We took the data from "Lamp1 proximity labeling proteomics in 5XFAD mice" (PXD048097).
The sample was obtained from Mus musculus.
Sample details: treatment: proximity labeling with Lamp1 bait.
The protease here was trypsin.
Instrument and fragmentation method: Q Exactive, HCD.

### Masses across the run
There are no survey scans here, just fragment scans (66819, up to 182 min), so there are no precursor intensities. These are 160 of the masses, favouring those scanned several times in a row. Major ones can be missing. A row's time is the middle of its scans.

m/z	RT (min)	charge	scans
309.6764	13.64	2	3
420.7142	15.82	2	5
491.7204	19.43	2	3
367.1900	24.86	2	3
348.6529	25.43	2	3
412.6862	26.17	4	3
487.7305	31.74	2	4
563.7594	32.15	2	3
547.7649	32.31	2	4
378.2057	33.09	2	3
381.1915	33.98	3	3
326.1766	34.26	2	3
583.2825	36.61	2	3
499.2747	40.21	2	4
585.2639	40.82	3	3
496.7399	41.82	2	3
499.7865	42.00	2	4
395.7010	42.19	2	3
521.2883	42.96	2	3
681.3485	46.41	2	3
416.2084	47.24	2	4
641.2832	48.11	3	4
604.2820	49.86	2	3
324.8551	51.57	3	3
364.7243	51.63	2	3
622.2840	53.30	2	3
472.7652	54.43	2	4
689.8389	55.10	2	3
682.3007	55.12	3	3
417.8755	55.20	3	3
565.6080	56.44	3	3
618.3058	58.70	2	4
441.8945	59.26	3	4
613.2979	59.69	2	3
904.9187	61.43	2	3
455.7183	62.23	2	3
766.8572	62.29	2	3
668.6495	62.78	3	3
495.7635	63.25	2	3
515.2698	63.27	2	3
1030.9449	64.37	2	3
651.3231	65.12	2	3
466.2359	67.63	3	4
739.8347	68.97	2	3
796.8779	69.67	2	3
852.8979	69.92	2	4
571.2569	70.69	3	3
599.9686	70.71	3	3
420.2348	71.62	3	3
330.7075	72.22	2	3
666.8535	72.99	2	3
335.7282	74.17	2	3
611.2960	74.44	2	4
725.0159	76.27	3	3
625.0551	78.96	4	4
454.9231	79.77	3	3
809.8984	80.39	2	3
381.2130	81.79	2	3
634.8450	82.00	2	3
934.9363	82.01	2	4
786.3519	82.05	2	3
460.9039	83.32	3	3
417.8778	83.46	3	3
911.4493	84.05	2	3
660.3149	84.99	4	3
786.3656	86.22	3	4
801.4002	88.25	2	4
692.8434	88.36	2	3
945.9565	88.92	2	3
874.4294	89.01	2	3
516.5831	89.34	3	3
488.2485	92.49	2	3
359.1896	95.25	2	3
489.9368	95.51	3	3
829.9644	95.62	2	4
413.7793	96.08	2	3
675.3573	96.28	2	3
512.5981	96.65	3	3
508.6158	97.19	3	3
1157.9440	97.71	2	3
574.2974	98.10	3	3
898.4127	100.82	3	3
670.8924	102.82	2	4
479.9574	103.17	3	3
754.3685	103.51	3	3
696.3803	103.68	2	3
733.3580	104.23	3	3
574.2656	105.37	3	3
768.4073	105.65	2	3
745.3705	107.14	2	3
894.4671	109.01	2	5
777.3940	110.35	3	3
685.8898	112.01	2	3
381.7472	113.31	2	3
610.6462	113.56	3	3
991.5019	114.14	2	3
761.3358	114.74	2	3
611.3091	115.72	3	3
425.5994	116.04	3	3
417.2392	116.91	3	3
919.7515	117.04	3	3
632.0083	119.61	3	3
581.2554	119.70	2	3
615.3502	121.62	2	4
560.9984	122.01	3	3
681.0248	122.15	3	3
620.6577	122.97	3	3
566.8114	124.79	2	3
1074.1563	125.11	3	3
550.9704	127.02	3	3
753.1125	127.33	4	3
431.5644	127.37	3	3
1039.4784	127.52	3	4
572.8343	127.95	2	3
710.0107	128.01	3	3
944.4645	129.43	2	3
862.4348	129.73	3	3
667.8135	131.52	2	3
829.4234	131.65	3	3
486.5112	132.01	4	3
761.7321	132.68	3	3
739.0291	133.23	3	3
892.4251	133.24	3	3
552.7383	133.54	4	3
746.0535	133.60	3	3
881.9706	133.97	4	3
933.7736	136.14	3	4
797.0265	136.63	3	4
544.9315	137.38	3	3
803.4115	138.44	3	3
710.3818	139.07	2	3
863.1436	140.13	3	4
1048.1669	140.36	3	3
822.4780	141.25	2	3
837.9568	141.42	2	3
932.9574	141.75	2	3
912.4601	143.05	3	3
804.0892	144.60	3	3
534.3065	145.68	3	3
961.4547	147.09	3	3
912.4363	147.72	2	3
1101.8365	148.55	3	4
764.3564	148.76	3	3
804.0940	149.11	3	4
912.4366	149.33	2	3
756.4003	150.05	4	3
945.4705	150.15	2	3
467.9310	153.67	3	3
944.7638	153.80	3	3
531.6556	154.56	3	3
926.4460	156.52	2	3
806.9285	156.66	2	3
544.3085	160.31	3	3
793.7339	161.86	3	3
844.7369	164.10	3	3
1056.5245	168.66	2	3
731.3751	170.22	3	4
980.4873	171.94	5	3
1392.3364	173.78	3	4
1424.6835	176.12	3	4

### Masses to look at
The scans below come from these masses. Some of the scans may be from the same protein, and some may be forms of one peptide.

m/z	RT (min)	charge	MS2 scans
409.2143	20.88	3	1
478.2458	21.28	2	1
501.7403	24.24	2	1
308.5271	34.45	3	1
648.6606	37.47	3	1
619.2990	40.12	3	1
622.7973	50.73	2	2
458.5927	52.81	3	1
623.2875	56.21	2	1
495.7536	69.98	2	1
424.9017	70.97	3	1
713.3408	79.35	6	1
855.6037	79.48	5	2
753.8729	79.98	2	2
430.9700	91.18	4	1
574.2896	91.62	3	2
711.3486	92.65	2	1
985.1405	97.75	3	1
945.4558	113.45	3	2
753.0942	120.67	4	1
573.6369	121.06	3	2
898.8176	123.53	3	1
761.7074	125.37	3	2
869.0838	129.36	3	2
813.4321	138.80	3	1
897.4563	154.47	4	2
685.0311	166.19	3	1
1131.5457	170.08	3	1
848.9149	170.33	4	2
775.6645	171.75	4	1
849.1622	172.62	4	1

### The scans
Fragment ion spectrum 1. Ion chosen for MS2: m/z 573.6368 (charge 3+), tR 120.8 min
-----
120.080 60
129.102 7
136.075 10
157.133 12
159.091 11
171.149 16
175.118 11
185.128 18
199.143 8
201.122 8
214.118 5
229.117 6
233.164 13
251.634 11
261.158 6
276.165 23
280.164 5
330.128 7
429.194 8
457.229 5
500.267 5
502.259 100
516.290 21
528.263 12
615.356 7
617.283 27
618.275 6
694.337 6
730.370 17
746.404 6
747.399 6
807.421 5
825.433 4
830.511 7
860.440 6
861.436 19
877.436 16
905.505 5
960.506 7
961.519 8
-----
Fragment matches: y(1) (175.118), y(4) (502.259), y(4)++ (251.634), b(2) (185.128), b(4) (429.194), b(5) (528.263), a(2) (157.133), a(5) (500.267), int VV-CO (171.149), int VV (199.143), int VT (201.122), immonium F (120.080)
Possible peptides:
#1 LAEDVVTFQTLPTQ[Deamidated]R (0.80)
#2 anything else (0.20)
From: Exportin-5 (Xpo5, Q924C1), if the peptide is right

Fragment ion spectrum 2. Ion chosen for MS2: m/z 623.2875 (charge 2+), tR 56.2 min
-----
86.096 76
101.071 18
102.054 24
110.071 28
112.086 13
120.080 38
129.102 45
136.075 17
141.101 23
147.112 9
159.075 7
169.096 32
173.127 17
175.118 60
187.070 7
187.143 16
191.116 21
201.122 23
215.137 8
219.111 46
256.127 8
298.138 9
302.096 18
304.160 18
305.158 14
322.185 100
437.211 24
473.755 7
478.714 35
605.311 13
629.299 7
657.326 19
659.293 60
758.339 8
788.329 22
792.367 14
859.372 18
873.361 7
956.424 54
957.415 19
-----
Fragment matches: y(1) (175.118), y(2) (304.160), y(5) (659.293), y(6) (788.329), y(7) (859.372), y(8) (956.424), y(8)++ (478.714), b(2) (219.111), a(2) (191.116), int PAQ[Deamidated] (298.138), immonium E (102.054), immonium R-NH3 (112.086), immonium F (120.080)
Possible peptides:
#1 FAAPAQ[Deamidated]PEEER (0.99)
From: Microtubule-associated protein 2 (Map2, P20357)

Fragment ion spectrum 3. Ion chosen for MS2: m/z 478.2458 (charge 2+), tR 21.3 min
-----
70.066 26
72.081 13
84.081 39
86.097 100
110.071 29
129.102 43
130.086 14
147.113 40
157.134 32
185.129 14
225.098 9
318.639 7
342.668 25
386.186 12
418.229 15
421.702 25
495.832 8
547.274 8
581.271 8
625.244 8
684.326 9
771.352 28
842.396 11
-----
Fragment matches: y(1) (147.113), y(4) (418.229), y(5) (547.274), y(6) (684.326), y(6)++ (342.668), y(7) (771.352), y(7)++ (386.186), y(8) (842.396), y(8)++ (421.702), b(2) (185.129), y(1)-H2O (129.102), y(1)-NH3 (130.086), a(2) (157.134), int SH (225.098), immonium V (72.081), immonium K-NH3 (84.081), immonium L/I (86.097), immonium H (110.071)
Possible peptides:
#1 IASHEGVDK (0.99)
From: Aldehyde dehydrogenase, mitochondrial (Aldh2, P47738)

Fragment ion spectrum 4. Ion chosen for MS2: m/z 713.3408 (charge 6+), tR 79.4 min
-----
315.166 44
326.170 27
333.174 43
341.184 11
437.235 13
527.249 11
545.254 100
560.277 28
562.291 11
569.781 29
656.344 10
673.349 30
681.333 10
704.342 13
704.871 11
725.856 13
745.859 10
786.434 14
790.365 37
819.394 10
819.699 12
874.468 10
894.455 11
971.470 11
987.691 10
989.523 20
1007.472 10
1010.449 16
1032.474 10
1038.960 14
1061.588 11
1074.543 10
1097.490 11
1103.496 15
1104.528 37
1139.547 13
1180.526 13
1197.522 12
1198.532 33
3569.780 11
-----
Fragment matches: y(3) (333.174), y(5) (545.254), y(6) (673.349), y(7) (786.434), y(8)++ (437.235), y(13)++ (725.856), y(14)++ (790.365), y(14)+++ (527.249), y(19)++ (1038.960), y(20)++ (1103.496), y(3)-H2O (315.166), int PDL (326.170)
Possible peptides:
#1 VTKPDLVHQEAVDKEESYESSGEHESLTM[Oxidation]ESLKPDEGK as its M+1 isotope (0.60)
#2 anything else (0.40)
From: Microtubule-associated protein 2 (Map2, P20357), if the peptide is right

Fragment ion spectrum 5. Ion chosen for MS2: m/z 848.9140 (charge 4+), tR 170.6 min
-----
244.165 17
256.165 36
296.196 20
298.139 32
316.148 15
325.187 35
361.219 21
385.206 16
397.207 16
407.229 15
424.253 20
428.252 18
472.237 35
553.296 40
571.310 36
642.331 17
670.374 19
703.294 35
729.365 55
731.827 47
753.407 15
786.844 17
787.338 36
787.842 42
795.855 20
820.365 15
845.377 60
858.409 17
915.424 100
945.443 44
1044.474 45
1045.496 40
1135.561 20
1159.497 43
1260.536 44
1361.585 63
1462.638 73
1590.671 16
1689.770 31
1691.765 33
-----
Fragment matches: y(3) (361.219), y(6) (642.331), y(7) (729.365), y(8) (858.409), y(9) (915.424), y(10) (1044.474), y(11) (1159.497), y(12) (1260.536), y(13) (1361.585), y(14) (1462.638), y(14)++ (731.827), y(15) (1590.671), y(15)++ (795.855), y(16) (1689.770), y(16)++ (845.377), y(18)++ (945.443), b(3) (256.165), b(4) (385.206), b(5) (472.237), b(6) (571.310), b(7) (670.374), y(15)-H2O++ (786.844), y(15)-NH3++ (787.338), b(6)-H2O (553.296), b(8)-H2O (753.407), int VES-H2O (298.139), int VES (316.148), int TVVQ (428.252), y(15)-NH3++ iso1 (787.842)
Possible peptides:
#1 GVVESVVTIEDDFITVVQTTTDEGESGSHSVR (0.99)
From: Microtubule-associated protein 2 (Map2, P20357)

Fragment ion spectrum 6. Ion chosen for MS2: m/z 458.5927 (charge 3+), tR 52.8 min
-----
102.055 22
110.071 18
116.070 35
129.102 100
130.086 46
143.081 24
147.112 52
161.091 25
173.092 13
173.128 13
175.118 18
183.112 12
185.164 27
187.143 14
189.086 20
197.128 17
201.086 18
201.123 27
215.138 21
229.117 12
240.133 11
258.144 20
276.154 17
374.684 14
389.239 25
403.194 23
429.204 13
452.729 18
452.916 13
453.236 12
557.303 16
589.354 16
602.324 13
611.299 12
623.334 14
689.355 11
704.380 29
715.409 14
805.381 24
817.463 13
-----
Fragment matches: y(1) (147.112), y(2) (276.154), y(3) (389.239), y(5) (589.354), y(6) (704.380), y(7) (817.463), y(11)++ (623.334), b(4) (429.204), b(5) (557.303), y(1)-H2O (129.102), y(1)-NH3 (130.086), y(2)-H2O (258.144), b(2)-NH3 (183.112), precursor-NH3+++ (452.916), immonium E (102.055)
Possible peptides:
#1 KANDKLDTVLEK (0.99)
From: Microtubule-associated protein 2 (Map2, P20357)

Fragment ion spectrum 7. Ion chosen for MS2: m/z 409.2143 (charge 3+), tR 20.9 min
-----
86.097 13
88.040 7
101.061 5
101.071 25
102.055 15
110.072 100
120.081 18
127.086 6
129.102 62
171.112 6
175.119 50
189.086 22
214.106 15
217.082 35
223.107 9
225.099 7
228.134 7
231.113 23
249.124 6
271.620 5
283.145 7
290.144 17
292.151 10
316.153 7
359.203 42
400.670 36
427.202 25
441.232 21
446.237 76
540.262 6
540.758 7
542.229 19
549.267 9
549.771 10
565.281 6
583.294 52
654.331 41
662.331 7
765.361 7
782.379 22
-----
Fragment matches: y(1) (175.119), y(3) (359.203), y(4) (446.237), y(5) (583.294), y(5)++ (292.151), y(6) (654.331), y(8)++ (441.232), y(10)++ (549.267), y(5)-H2O (565.281), y(5)-H2O++ (283.145), y(7)-NH3 (765.361), y(10)-H2O++ (540.262), y(10)-NH3++ (540.758), int SE-CO (189.086), int SE (217.082), int HS (225.099), int VQ (228.134), immonium Q (101.071), immonium E (102.055), immonium H (110.072), y(10)++ iso1 (549.771)
Possible peptides:
#1 KSEVQAHSPSR (0.99)
From: Microtubule-associated protein 2 (Map2, P20357)

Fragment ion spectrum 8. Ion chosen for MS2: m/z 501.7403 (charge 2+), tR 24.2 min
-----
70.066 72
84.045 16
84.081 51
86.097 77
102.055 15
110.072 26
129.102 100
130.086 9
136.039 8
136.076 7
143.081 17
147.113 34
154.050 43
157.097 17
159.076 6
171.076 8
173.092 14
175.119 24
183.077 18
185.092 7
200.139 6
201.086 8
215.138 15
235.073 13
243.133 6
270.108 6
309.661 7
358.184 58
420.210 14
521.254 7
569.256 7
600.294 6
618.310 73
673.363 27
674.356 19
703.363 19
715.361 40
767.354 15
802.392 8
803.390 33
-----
Fragment matches: y(1) (147.113), y(4) (420.210), y(5) (521.254), y(6) (618.310), y(6)++ (309.661), y(7) (715.361), y(7)++ (358.184), y(8) (802.392), b(2) (201.086), y(1)-H2O (129.102), y(1)-NH3 (130.086), y(6)-H2O (600.294), b(2)-H2O (183.077), b(3)-H2O (270.108), a(1) (102.055), a(2) (173.092), int SP-CO (157.097), int AS (159.076), int SP (185.092), int PPTSAD (569.256), immonium P (70.066), immonium E-H2O (84.045), immonium K-NH3 (84.081)
Possible peptides:
#1 EASPPTSADK (0.99)
From: Microtubule-associated protein 2 (Map2, P20357)

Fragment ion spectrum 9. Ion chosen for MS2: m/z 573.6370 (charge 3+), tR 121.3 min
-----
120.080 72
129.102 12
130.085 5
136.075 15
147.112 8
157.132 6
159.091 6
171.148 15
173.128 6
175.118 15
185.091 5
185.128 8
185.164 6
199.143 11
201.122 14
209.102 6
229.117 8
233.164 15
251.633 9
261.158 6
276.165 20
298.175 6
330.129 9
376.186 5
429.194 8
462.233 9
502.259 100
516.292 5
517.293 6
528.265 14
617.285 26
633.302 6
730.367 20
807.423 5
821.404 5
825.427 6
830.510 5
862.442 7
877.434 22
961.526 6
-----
Fragment matches: y(1) (175.118), y(4) (502.259), y(4)++ (251.633), b(2) (185.128), b(4) (429.194), b(5) (528.265), a(2) (157.132), int VV-CO (171.148), int VT-CO (173.128), int VV (199.143), int VT (201.122), immonium F (120.080)
Possible peptides:
#1 LAEDVVTFQTLPTQ[Deamidated]R (0.70)
#2 anything else (0.30)
From: Exportin-5 (Xpo5, Q924C1), if the peptide is right

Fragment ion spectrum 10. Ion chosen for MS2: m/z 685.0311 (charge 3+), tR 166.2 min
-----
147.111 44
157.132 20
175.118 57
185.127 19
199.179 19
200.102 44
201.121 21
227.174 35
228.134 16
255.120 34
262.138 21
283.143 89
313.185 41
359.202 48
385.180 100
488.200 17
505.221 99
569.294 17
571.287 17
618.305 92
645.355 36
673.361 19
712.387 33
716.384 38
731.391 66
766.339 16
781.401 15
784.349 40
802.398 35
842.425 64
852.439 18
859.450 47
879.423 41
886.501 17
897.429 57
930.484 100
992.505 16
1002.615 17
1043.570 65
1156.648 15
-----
Fragment matches: y(1) (147.111), y(2) (262.138), y(4) (505.221), y(5) (618.305), y(6) (731.391), y(7) (859.450), y(8) (930.484), y(9) (1043.570), y(10) (1156.648), b(7) (784.349), b(8) (897.429), y(4)-NH3 (488.200), y(7)-NH3 (842.425), b(7)-H2O (766.339), b(8)-H2O (879.423), b(9)-H2O (992.505), a(2) (283.143), int LA-CO (157.132), int LA (185.127), int LL-CO (199.179), int AQ (200.102), int LL (227.174), int LN (228.134), int LAQ (313.185)
Possible peptides:
#1 FYTESGVLLLAQLLNEDK (0.99)
From: a variant or close relative of Rab3 GTPase-activating protein non-catalytic subunit (Rab3gap2, Q8BMG7)

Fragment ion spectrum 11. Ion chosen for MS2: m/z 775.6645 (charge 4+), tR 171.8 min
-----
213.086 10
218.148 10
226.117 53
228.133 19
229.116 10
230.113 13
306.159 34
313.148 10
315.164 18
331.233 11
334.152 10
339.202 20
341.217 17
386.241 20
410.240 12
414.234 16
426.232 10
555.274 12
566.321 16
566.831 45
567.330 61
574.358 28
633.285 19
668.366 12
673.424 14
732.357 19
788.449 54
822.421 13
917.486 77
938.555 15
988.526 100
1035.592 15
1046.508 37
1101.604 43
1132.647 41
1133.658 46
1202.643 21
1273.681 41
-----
Fragment matches: y(2) (218.148), y(3) (331.233), y(6) (574.358), y(7) (673.424), y(8) (788.449), y(9) (917.486), y(10) (988.526), y(11) (1101.604), y(12) (1202.643), y(13) (1273.681), b(3) (315.164), b(4) (414.234), b(8) (732.357), b(11) (1046.508), int PQ (226.117), int IN (228.133), int SPQ (313.148), int PQL (339.202), int INL (341.217), int PQLA (410.240), int SPQL (426.232)
Possible peptides:
#1 LSNVSSSGSINLLESPQLATLAEDVTAALAK (0.90)
From: Microtubule-associated protein 2 (Map2, P20357)

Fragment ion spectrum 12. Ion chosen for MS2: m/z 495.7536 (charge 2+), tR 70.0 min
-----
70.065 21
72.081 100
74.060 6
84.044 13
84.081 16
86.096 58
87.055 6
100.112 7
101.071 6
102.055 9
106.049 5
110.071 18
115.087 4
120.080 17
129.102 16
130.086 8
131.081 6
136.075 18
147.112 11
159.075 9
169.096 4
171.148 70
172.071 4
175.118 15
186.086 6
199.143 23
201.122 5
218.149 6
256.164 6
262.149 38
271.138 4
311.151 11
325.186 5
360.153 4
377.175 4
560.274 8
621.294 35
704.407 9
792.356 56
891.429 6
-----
Fragment matches: y(1) (175.118), y(2) (262.149), y(3) (377.175), y(5) (621.294), y(5)++ (311.151), y(7) (792.356), y(8) (891.429), b(2) (199.143), b(3) (256.164), y(3)-NH3 (360.153), a(2) (171.148), int GN (172.071), int VGN (271.138), immonium P (70.065), immonium V (72.081), immonium N (87.055), immonium F (120.080)
Possible peptides:
#1 VVGNPFDSR (0.99)
From: Aldehyde dehydrogenase, mitochondrial (Aldh2, P47738)

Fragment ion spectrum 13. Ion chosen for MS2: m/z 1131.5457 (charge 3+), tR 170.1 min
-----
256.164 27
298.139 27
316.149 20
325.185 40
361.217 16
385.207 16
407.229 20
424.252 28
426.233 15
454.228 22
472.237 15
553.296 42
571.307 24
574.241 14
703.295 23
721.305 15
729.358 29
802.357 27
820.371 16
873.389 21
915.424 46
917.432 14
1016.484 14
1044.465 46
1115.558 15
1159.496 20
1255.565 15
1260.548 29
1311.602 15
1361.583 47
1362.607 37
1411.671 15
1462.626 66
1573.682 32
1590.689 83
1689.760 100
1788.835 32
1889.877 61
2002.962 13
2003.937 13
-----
The same neutral mass as scan 5, in a different charge state. The peaks in common include that scan's y(9), y(10), y(11), y(12), y(13), y(14), y(15) and y(16).
Fragment matches: y(3) (361.217), y(7) (729.358), y(9) (915.424), y(10) (1044.465), y(11) (1159.496), y(12) (1260.548), y(13) (1361.583), y(14) (1462.626), y(15) (1590.689), y(16) (1689.760), y(17) (1788.835), y(18) (1889.877), y(19) (2002.962), y(24)++ (1311.602), y(26)++ (1411.671), b(3) (256.164), b(4) (385.207), b(5) (472.237), b(6) (571.307), y(15)-NH3 (1573.682), b(5)-H2O (454.228), b(6)-H2O (553.296), int VES-H2O (298.139), int VES (316.149)
Possible peptides:
#1 GVVESVVTIEDDFITVVQTTTDEGESGSHSVR (0.99)
From: Microtubule-associated protein 2 (Map2, P20357)

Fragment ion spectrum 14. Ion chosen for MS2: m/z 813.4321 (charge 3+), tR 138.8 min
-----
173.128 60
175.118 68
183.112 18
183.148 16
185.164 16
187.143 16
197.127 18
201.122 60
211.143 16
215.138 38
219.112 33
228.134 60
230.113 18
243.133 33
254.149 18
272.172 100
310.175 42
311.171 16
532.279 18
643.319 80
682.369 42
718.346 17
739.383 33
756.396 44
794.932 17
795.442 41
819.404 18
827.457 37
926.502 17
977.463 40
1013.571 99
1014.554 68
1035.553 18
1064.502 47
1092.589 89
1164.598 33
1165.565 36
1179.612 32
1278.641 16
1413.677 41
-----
Fragment matches: y(2) (310.175), y(6) (682.369), y(7) (795.442), y(10) (1092.589), y(11) (1179.612), y(13) (1413.677), b(2) (201.122), b(9) (827.457), b(2)-H2O (183.112), b(3)-H2O (254.149), a(2) (173.128), int AGV (228.134)
Possible peptides:
#1 ISALQSAGVVVSM[Oxidation]SPAQ[Deamidated]LGTTIYK (0.85)
#2 anything else (0.15)
From: Succinate--CoA ligase [ADP/GDP-forming] subunit alpha, mitochondrial (Suclg1, Q9WUM5)

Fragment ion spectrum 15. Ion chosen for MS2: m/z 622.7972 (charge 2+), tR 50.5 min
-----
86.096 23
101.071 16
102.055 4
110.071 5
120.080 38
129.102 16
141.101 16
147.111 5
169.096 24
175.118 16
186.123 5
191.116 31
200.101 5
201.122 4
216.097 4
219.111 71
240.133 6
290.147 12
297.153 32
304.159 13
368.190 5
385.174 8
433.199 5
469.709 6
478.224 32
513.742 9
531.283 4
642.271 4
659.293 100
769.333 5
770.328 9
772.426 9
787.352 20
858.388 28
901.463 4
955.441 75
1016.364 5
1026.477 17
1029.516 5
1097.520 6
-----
Relative to scan 2, this peptide measures about 0.98 Da lighter. Recurring here: that scan's b(2), y(1), y(2) and y(5). Moved by the same mass, divided by the ion's charge: scan 2's y(6) to 787.352, y(7) to 858.388, y(8) to 955.441, y(8)++ to 478.224.
Fragment matches: y(1) (175.118), y(2) (304.159), y(3) (433.199), y(5) (659.293), y(6) (787.352), y(7) (858.388), y(8) (955.441), y(8)++ (478.224), y(9) (1026.477), y(9)++ (513.742), y(10) (1097.520), b(2) (219.111), b(3) (290.147), y(5)-NH3 (642.271), y(6)-NH3 (770.328), y(6)-H2O++ (385.174), y(8)-NH3++ (469.709), a(2) (191.116), int AP-CO (141.101), int AP (169.096), int AQ (200.101), int AAP (240.133), int PAQ (297.153), int APAQ (368.190), immonium Q (101.071), immonium E (102.055), immonium F (120.080)
Possible peptides:
#1 FAAPAQPEEER (0.99)
From: Microtubule-associated protein 2 (Map2, P20357)

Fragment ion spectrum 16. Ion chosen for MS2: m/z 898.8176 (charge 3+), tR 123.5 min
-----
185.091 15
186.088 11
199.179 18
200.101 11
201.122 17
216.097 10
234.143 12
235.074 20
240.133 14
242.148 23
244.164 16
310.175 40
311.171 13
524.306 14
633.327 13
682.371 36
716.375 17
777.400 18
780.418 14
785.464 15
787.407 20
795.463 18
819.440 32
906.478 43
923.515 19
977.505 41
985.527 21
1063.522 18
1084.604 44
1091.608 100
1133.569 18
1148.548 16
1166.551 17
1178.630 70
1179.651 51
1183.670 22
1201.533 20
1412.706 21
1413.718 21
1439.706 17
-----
Fragment matches: y(2) (310.175), y(4) (524.306), y(6) (682.371), y(7) (795.463), y(8) (923.515), y(10) (1091.608), y(11) (1178.630), y(13) (1412.706), b(10) (985.527), b(11) (1084.604), b(12) (1183.670), y(8)-NH3 (906.478), b(2)-H2O (240.133), int SP (185.091), int AQ (200.101), int IS (201.122), int QS (216.097), int SM[Oxidation] (235.074), int LQ (242.148), y(13) iso1 (1413.718)
Possible peptides:
#1 EKISALQSAGVVVSM[Oxidation]SPAQLGTTIYK (0.90)
From: Succinate--CoA ligase [ADP/GDP-forming] subunit alpha, mitochondrial (Suclg1, Q9WUM5)

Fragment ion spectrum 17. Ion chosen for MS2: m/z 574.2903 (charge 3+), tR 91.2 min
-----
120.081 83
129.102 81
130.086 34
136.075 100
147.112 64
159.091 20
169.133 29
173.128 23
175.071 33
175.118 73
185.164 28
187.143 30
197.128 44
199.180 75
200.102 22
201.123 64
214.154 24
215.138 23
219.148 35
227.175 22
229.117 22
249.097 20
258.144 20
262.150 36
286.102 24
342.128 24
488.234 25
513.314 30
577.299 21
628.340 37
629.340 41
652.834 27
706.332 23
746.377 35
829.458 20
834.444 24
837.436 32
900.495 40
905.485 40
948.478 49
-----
Fragment matches: y(1) (147.112), y(10)++ (652.834), y(1)-H2O (129.102), y(1)-NH3 (130.086), b(3)-H2O (286.102), a(2) (175.071), immonium Y (136.075)
Possible peptides:
#1 DSTLLQDKYEHMLK (0.60)
#2 anything else (0.40)
From: CAP-Gly domain-containing linker protein 2 (Clip2, Q9Z0H8), if the peptide is right

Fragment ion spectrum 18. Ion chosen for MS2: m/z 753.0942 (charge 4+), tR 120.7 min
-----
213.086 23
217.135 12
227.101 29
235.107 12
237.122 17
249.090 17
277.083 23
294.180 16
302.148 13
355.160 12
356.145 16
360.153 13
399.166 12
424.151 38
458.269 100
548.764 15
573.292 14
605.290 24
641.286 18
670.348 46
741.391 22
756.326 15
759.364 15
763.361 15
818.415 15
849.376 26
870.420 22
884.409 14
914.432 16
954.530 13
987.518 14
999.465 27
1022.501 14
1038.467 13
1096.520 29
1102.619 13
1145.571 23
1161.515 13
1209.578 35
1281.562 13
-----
Fragment matches: y(2) (294.180), y(6) (756.326), y(7) (884.409), y(10) (1209.578), y(10)++ (605.290), y(16)++ (914.432), b(2) (277.083), b(3) (424.151), y(10)-CH4SO (1145.571), y(10)-CH4SO++ (573.292), b(2)-CH4SO (213.086), b(3)-CH4SO (360.153), a(2) (249.090), int PEQ (355.160), int PEQEKF (759.364)
Possible peptides:
#1 M[Oxidation]EFPEQEKFPSSFAEPLDKGEM[Oxidation]EFK (0.90)
From: Microtubule-associated protein 2 (Map2, P20357)

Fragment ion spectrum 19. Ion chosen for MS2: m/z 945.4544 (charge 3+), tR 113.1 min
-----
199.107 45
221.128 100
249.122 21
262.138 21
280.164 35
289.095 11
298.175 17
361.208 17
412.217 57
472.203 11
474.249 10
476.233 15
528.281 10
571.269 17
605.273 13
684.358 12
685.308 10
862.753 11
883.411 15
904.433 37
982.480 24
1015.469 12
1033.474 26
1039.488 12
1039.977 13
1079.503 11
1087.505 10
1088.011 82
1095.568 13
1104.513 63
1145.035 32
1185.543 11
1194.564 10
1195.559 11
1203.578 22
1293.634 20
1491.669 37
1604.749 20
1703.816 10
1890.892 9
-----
Fragment matches: y(2) (262.138), y(3) (361.208), y(4) (476.233), y(5) (605.273), y(8) (904.433), y(9) (1033.474), y(10) (1104.513), y(11) (1203.578), y(13) (1491.669), y(14) (1604.749), y(15) (1703.816), y(19)++ (1039.488), y(20)++ (1088.011), y(21)++ (1145.035), y(22)++ (1194.564), b(2) (249.122), y(9)-H2O (1015.469), y(20)-NH3++ (1079.503), b(5)-H2O (528.281), a(2) (221.128), int PT (199.107), int PTV-H2O (280.164), int C[Carbamidomethyl]Q (289.095), int PTV (298.175), int PTVN (412.217), int PSTGE (472.203), int PSTGEV (571.269)
Possible peptides:
#1 TFPTVNPSTGEVIC[Carbamidomethyl]QVAEGNKEDVDK (0.99)
From: Aldehyde dehydrogenase, mitochondrial (Aldh2, P47738)

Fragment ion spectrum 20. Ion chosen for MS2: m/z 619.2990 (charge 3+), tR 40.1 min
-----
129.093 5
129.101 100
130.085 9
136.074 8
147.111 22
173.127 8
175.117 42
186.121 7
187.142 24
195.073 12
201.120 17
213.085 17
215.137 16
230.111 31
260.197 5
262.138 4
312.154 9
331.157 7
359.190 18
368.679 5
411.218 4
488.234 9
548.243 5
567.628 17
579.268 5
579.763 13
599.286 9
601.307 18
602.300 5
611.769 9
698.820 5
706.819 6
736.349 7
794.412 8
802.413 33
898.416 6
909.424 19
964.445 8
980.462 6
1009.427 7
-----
Fragment matches: y(1) (147.111), y(2) (262.138), y(3) (359.190), y(7) (794.412), y(8) (909.424), y(9) (980.462), y(14)++ (706.819), b(2) (230.111), b(3) (331.157), y(1)-H2O (129.101), y(1)-NH3 (130.085), b(2)-NH3 (213.085)
Possible peptides:
#1 TQTISNSGSAN[Deamidated]GIHQPDK (0.85)
#2 TQTISNSGSANGIHQ[Deamidated]PDK (0.05)
Positional isomers that this scan does not fully resolve.
From: CAP-Gly domain-containing linker protein 2 (Clip2, Q9Z0H8)

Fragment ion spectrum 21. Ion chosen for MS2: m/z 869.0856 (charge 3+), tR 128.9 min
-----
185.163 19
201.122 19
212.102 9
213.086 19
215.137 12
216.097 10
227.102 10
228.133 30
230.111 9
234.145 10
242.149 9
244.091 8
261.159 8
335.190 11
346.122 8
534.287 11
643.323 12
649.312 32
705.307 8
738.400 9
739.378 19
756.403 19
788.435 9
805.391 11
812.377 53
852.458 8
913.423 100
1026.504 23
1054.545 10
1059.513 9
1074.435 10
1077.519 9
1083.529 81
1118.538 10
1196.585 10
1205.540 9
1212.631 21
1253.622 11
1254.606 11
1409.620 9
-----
Fragment matches: y(3) (335.190), y(5) (534.287), y(6) (649.312), y(7) (812.377), y(8) (913.423), y(9) (1026.504), y(10) (1083.529), y(12) (1253.622), b(3) (346.122), b(11) (1205.540), b(13) (1409.620), b(13)++ (705.307), b(10)-H2O (1074.435), int IT (215.137), int DQ-CO (216.097), int GLG (228.133), int DQ (244.091), int LF (261.159)
Possible peptides:
#1 ESEEM[Oxidation]GGKVELFGLGITYDQASTK (0.90)
From: Microtubule-associated protein 2 (Map2, P20357)

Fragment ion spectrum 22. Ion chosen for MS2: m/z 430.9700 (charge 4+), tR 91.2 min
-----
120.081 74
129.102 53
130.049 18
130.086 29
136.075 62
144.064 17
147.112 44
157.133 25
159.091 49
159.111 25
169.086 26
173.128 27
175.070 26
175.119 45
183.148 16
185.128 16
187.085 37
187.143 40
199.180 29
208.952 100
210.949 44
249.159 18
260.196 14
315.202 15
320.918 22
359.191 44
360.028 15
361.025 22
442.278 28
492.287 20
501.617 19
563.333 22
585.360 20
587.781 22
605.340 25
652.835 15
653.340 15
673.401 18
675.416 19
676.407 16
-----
Fragment matches: y(1) (147.112), y(2) (260.196), y(10)++ (652.835), y(1)-H2O (129.102), y(1)-NH3 (130.086), y(9)-NH3++ (587.781), a(2) (175.070), immonium Y (136.075), y(10)++ iso1 (653.340)
Possible peptides:
#1 DSTLLQDKYEHMLK (0.60)
#2 anything else (0.40)
From: CAP-Gly domain-containing linker protein 2 (Clip2, Q9Z0H8), if the peptide is right

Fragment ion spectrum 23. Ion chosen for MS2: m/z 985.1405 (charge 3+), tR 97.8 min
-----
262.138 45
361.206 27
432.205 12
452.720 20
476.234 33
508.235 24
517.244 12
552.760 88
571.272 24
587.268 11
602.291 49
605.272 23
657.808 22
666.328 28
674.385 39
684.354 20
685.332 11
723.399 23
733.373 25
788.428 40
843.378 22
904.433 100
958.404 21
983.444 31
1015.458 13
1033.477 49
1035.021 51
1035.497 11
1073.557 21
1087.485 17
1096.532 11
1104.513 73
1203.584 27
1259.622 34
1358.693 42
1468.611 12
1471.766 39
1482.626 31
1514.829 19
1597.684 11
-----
Against scan 19, this peptide measures about 119.06 Da heavier. Shared peaks include that scan's y(2), y(3), y(4), y(5), y(8), y(9), y(10) and y(11).
Fragment matches: y(2) (262.138), y(3) (361.206), y(4) (476.234), y(5) (605.272), y(6) (733.373), y(8) (904.433), y(8)++ (452.720), y(9) (1033.477), y(9)++ (517.244), y(10) (1104.513), y(10)++ (552.760), y(11) (1203.584), y(11)++ (602.291), y(12)++ (666.328), y(13) (1482.626), b(6) (674.385), b(7) (788.428), b(10) (1073.557), b(12) (1259.622), b(13) (1358.693), b(14) (1471.766), y(5)-H2O (587.268), y(9)-H2O (1015.458), y(9)-H2O++ (508.235), y(10)-NH3 (1087.485), y(12)-NH3++ (657.808), int PSTGEV (571.272)
Possible peptides:
#1 KTFPTVNPSTGEVIC[Trioxidation]QVAEGNKEDVDK (0.90)
From: Aldehyde dehydrogenase, mitochondrial (Aldh2, P47738)

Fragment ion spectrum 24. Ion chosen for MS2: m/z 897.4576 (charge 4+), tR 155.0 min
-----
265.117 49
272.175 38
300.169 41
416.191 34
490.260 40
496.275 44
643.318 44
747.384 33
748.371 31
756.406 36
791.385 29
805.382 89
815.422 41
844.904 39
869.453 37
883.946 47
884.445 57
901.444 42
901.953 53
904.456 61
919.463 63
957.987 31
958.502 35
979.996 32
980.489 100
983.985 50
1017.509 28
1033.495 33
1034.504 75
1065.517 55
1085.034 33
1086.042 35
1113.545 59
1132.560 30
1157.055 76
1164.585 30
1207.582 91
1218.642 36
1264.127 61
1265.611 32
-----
Fragment matches: no assignments
Possible peptides: unidentified

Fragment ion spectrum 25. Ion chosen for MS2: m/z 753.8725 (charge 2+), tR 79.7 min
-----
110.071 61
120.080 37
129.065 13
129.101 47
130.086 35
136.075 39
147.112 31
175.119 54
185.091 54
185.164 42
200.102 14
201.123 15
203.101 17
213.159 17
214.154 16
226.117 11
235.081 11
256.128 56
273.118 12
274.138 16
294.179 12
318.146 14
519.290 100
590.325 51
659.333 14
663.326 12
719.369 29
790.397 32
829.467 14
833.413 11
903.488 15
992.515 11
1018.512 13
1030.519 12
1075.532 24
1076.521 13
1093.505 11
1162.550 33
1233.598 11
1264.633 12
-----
Fragment matches: y(1) (147.112), y(2) (294.179), y(5) (519.290), y(6) (590.325), y(7) (719.369), y(8) (790.397), y(9) (903.488), y(10) (1018.512), y(11) (1075.532), y(12) (1162.550), y(13) (1233.598), b(2) (203.101), b(3) (274.138), y(1)-H2O (129.101), y(1)-NH3 (130.086), b(2)-H2O (185.091), b(3)-H2O (256.128), int GA (129.065), int APG (226.117), immonium F (120.080)
Possible peptides:
#1 TTAASGDLAQ[Deamidated]APGAFK (0.99)
From: Microtubule-associated protein 2 (Map2, P20357)

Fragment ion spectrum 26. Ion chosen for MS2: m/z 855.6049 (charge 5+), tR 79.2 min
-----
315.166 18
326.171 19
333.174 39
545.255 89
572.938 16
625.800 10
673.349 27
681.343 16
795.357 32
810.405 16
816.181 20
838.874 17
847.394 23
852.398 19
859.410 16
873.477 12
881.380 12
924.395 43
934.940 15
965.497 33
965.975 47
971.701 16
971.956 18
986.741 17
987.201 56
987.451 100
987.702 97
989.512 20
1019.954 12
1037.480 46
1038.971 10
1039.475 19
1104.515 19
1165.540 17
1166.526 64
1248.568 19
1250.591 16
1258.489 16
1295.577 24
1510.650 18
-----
Fragment matches: y(3) (333.174), y(5) (545.255), y(6) (673.349), y(8) (873.477), y(11) (1250.591), y(11)++ (625.800), y(15)+++ (572.938), y(19)++ (1038.971), y(3)-H2O (315.166), int PDL (326.171), y(19)++ iso1 (1039.475)
Possible peptides:
#1 VTKPDLVHQEAVDKEESYESSGEHESLTM[Oxidation]ESLKPDEGK (0.60)
#2 anything else (0.40)
From: Microtubule-associated protein 2 (Map2, P20357), if the peptide is right

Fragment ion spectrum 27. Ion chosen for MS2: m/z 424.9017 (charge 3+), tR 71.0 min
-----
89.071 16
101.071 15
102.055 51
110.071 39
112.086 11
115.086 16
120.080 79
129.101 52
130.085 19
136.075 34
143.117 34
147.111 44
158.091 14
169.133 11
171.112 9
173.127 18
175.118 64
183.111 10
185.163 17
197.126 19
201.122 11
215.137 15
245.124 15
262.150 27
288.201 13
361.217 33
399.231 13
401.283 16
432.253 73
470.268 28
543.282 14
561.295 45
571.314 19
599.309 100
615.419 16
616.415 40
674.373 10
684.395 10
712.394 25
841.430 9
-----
Fragment matches: y(1) (175.118), y(2) (262.150), y(3) (361.217), y(4) (432.253), y(5) (561.295), y(6) (674.373), b(3) (399.231), b(4) (470.268), b(5) (599.309), b(6) (712.394), b(7) (841.430), y(1)-NH3 (158.091), y(2)-NH3 (245.124), y(5)-H2O (543.282), a(5) (571.314), a(6) (684.395), int AV-CO (143.117), int AV (171.112), immonium E (102.055), immonium R-NH3 (112.086)
Possible peptides:
#1 RLEAELEAVSR (0.99)
From: CAP-Gly domain-containing linker protein 2 (Clip2, Q9Z0H8)

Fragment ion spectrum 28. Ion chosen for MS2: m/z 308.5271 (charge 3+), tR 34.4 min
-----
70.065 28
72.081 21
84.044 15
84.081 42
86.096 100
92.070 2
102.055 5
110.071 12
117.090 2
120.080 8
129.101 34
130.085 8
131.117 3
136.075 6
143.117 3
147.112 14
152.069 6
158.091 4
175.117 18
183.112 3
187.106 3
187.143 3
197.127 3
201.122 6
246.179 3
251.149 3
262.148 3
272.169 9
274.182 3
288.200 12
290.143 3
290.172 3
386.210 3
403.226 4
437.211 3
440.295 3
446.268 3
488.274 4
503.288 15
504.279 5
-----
Fragment matches: y(1) (147.112), y(2) (246.179), y(1)-H2O (129.101), y(1)-NH3 (130.085), b(2)-NH3 (183.112), immonium V (72.081), immonium K-NH3 (84.081), immonium L/I (86.096), immonium H (110.071)
Possible peptides:
#1 AKDLHLVK (0.80)
#2 anything else (0.20)
From: Rab3 GTPase-activating protein non-catalytic subunit (Rab3gap2, Q8BMG7), if the peptide is right

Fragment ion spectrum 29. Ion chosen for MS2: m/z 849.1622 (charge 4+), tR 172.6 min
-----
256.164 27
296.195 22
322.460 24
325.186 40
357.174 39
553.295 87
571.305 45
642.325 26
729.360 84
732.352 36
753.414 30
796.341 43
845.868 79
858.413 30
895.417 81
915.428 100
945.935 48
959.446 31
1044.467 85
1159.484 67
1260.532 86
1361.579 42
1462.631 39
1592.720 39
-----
Relative to scan 5, the neutral mass is about 0.99 Da heavier. Recurring here: that scan's y(7), y(8), y(9), y(10), y(11), y(12), y(13) and y(14). Moved by the same mass, divided by the ion's charge: that scan's y(15)++ to 796.341, y(16)++ to 845.868, y(18)++ to 945.935.
Fragment matches: y(6) (642.325), y(7) (729.360), y(8) (858.413), y(9) (915.428), y(10) (1044.467), y(11) (1159.484), y(12) (1260.532), y(13) (1361.579), y(14) (1462.631), y(15)++ (796.341), y(16)++ (845.868), y(17)++ (895.417), y(18)++ (945.935), b(3) (256.164), b(6) (571.305), b(6)-H2O (553.295), b(8)-H2O (753.414)
Possible peptides:
#1 GVVESVVTIEDDFITVVQ[Deamidated]TTTDEGESGSHSVR (0.90)
From: Microtubule-associated protein 2 (Map2, P20357)

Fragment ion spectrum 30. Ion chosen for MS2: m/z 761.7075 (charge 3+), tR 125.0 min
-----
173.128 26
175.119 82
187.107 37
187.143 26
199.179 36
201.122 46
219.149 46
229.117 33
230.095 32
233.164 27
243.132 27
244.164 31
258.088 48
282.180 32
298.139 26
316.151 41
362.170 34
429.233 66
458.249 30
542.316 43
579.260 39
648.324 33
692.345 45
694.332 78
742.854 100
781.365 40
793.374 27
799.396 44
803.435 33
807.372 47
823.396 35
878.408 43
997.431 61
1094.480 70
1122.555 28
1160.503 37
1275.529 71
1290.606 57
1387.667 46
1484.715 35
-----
Fragment matches: y(5) (579.260), y(6) (692.345), y(7) (807.372), y(8) (878.408), y(10) (1094.480), y(12) (1290.606), y(13) (1387.667), y(13)++ (694.332), y(14) (1484.715), y(14)++ (742.854), b(2) (201.122), b(4) (429.233), b(5) (542.316), b(7) (799.396), b(3)-H2O (282.180), a(2) (173.128), int SV (187.107), int VE (229.117), int PC[Carbamidomethyl]-CO (230.095), int EI (243.132), int PC[Carbamidomethyl] (258.088), int SVE-H2O (298.139), int SVE (316.151)
Possible peptides:
#1 LSVEIPC[Carbamidomethyl]PPPVSEADLSTDEK (0.99)
From: Microtubule-associated protein 2 (Map2, P20357)

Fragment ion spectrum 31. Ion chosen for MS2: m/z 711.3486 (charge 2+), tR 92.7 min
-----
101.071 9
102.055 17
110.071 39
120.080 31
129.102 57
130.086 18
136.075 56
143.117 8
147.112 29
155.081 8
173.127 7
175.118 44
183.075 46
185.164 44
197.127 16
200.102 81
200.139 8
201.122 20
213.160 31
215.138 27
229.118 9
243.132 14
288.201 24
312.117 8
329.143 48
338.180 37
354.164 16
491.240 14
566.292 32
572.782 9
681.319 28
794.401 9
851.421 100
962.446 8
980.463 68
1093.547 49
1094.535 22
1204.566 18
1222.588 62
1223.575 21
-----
Fragment matches: y(1) (175.118), y(2) (338.180), y(4) (566.292), y(5) (681.319), y(6) (794.401), y(7) (851.421), y(8) (980.463), y(9) (1093.547), y(10) (1222.588), b(2) (200.102), b(3) (329.143), y(8)-H2O (962.446), b(2)-NH3 (183.075), b(3)-NH3 (312.117), int LD-CO (201.122), int EL-CO (215.138), int LD (229.118), int EL (243.132), immonium Q (101.071), immonium E (102.055), immonium Y (136.075)
Possible peptides:
#1 AQELEGLDVEYR (0.99)
From: CAP-Gly domain-containing linker protein 2 (Clip2, Q9Z0H8)

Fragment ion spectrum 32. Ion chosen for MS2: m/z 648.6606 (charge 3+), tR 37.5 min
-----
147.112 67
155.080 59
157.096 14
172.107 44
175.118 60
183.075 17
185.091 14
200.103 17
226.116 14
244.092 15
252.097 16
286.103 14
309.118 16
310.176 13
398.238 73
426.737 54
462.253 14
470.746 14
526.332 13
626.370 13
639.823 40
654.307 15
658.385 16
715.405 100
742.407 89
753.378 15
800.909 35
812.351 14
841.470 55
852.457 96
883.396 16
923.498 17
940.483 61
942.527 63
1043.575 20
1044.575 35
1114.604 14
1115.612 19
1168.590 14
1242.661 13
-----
Fragment matches: y(1) (147.112), y(4) (398.238), y(5) (526.332), y(7) (742.407), y(8) (841.470), y(9) (942.527), y(10) (1043.575), y(11) (1114.604), y(13) (1242.661), y(17)++ (800.909), b(2) (200.103), b(2)-NH3 (183.075), b(10)-H2O (812.351), a(2) (172.107), int GP (155.080), int PS-CO (157.096), int PS (185.091), y(11) iso1 (1115.612)
Possible peptides:
#1 QASGPSSSGAATTVSEKPGPK (0.99)
From: CAP-Gly domain-containing linker protein 2 (Clip2, Q9Z0H8)

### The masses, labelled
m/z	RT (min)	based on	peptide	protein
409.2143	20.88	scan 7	KSEVQAHSPSR	Map2
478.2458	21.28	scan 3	IASHEGVDK	Aldh2
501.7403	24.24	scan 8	EASPPTSADK	Map2
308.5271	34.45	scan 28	AKDLHLVK (uncertain)	Rab3gap2, if the peptide is right
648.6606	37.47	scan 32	QASGPSSSGAATTVSEKPGPK	Clip2
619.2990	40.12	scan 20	TQTISNSGSAN[Deamidated]GIHQPDK (site uncertain)	Clip2
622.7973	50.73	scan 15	FAAPAQPEEER	Map2
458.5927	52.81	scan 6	KANDKLDTVLEK	Map2
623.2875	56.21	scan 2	FAAPAQ[Deamidated]PEEER	Map2
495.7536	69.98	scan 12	VVGNPFDSR	Aldh2
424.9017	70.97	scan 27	RLEAELEAVSR	Clip2
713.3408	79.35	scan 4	VTKPDLVHQEAVDKEESYESSGEHESLTM[Oxidation]ESLKPDEGK as its M+1 isotope (uncertain)	Map2, if the peptide is right
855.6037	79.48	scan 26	VTKPDLVHQEAVDKEESYESSGEHESLTM[Oxidation]ESLKPDEGK (uncertain)	Map2, if the peptide is right
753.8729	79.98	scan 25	TTAASGDLAQ[Deamidated]APGAFK	Map2
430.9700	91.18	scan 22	DSTLLQDKYEHMLK (uncertain)	Clip2, if the peptide is right
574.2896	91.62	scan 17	DSTLLQDKYEHMLK (uncertain)	Clip2, if the peptide is right
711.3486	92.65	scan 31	AQELEGLDVEYR	Clip2
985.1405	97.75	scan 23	KTFPTVNPSTGEVIC[Trioxidation]QVAEGNKEDVDK	Aldh2
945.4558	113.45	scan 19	TFPTVNPSTGEVIC[Carbamidomethyl]QVAEGNKEDVDK	Aldh2
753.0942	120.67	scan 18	M[Oxidation]EFPEQEKFPSSFAEPLDKGEM[Oxidation]EFK	Map2
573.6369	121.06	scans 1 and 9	LAEDVVTFQTLPTQ[Deamidated]R (uncertain)	Xpo5, if the peptide is right
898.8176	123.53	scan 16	EKISALQSAGVVVSM[Oxidation]SPAQLGTTIYK	Suclg1
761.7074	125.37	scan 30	LSVEIPC[Carbamidomethyl]PPPVSEADLSTDEK	Map2
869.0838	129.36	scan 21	ESEEM[Oxidation]GGKVELFGLGITYDQASTK	Map2
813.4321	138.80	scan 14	ISALQSAGVVVSM[Oxidation]SPAQ[Deamidated]LGTTIYK	Suclg1
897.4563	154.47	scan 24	unknown	-
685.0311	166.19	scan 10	FYTESGVLLLAQLLNEDK	a variant or close relative of Rab3gap2
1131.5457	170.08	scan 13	GVVESVVTIEDDFITVVQTTTDEGESGSHSVR	Map2
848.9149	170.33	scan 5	GVVESVVTIEDDFITVVQTTTDEGESGSHSVR	Map2
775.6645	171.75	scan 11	LSNVSSSGSINLLESPQLATLAEDVTAALAK	Map2
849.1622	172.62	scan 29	GVVESVVTIEDDFITVVQ[Deamidated]TTTDEGESGSHSVR	Map2

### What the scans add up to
- Scans 2, 5, 6, 7, 8, 11, 13, 15, 18, 21, 25, 29 and 30: 10 peptides of Microtubule-associated protein 2 (Map2, P20357). These scans cover residues 159-183, 936-945, 957-968, 981-1004, 1175-1195, 1285-1327, 1478-1488, 1511-1526 and 1795-1825 of its 1828 residues. Scans 4 and 26 may belong here too.
- Scans 3, 12, 19 and 23: 4 peptides of Aldehyde dehydrogenase, mitochondrial (Aldh2, P47738). These scans cover residues 54-80, 251-259 and 349-357 of its 519 residues.
- Scans 14 and 16: 2 peptides of Succinate--CoA ligase [ADP/GDP-forming] subunit alpha, mitochondrial (Suclg1, Q9WUM5). These scans cover residues 313-338 of its 346 residues.
- Scans 20, 27, 31 and 32: 4 peptides of CAP-Gly domain-containing linker protein 2 (Clip2, Q9Z0H8). These scans cover residues 48-68, 733-744, 877-887 and 1022-1039 of its 1047 residues. Scans 17 and 22 may belong here too.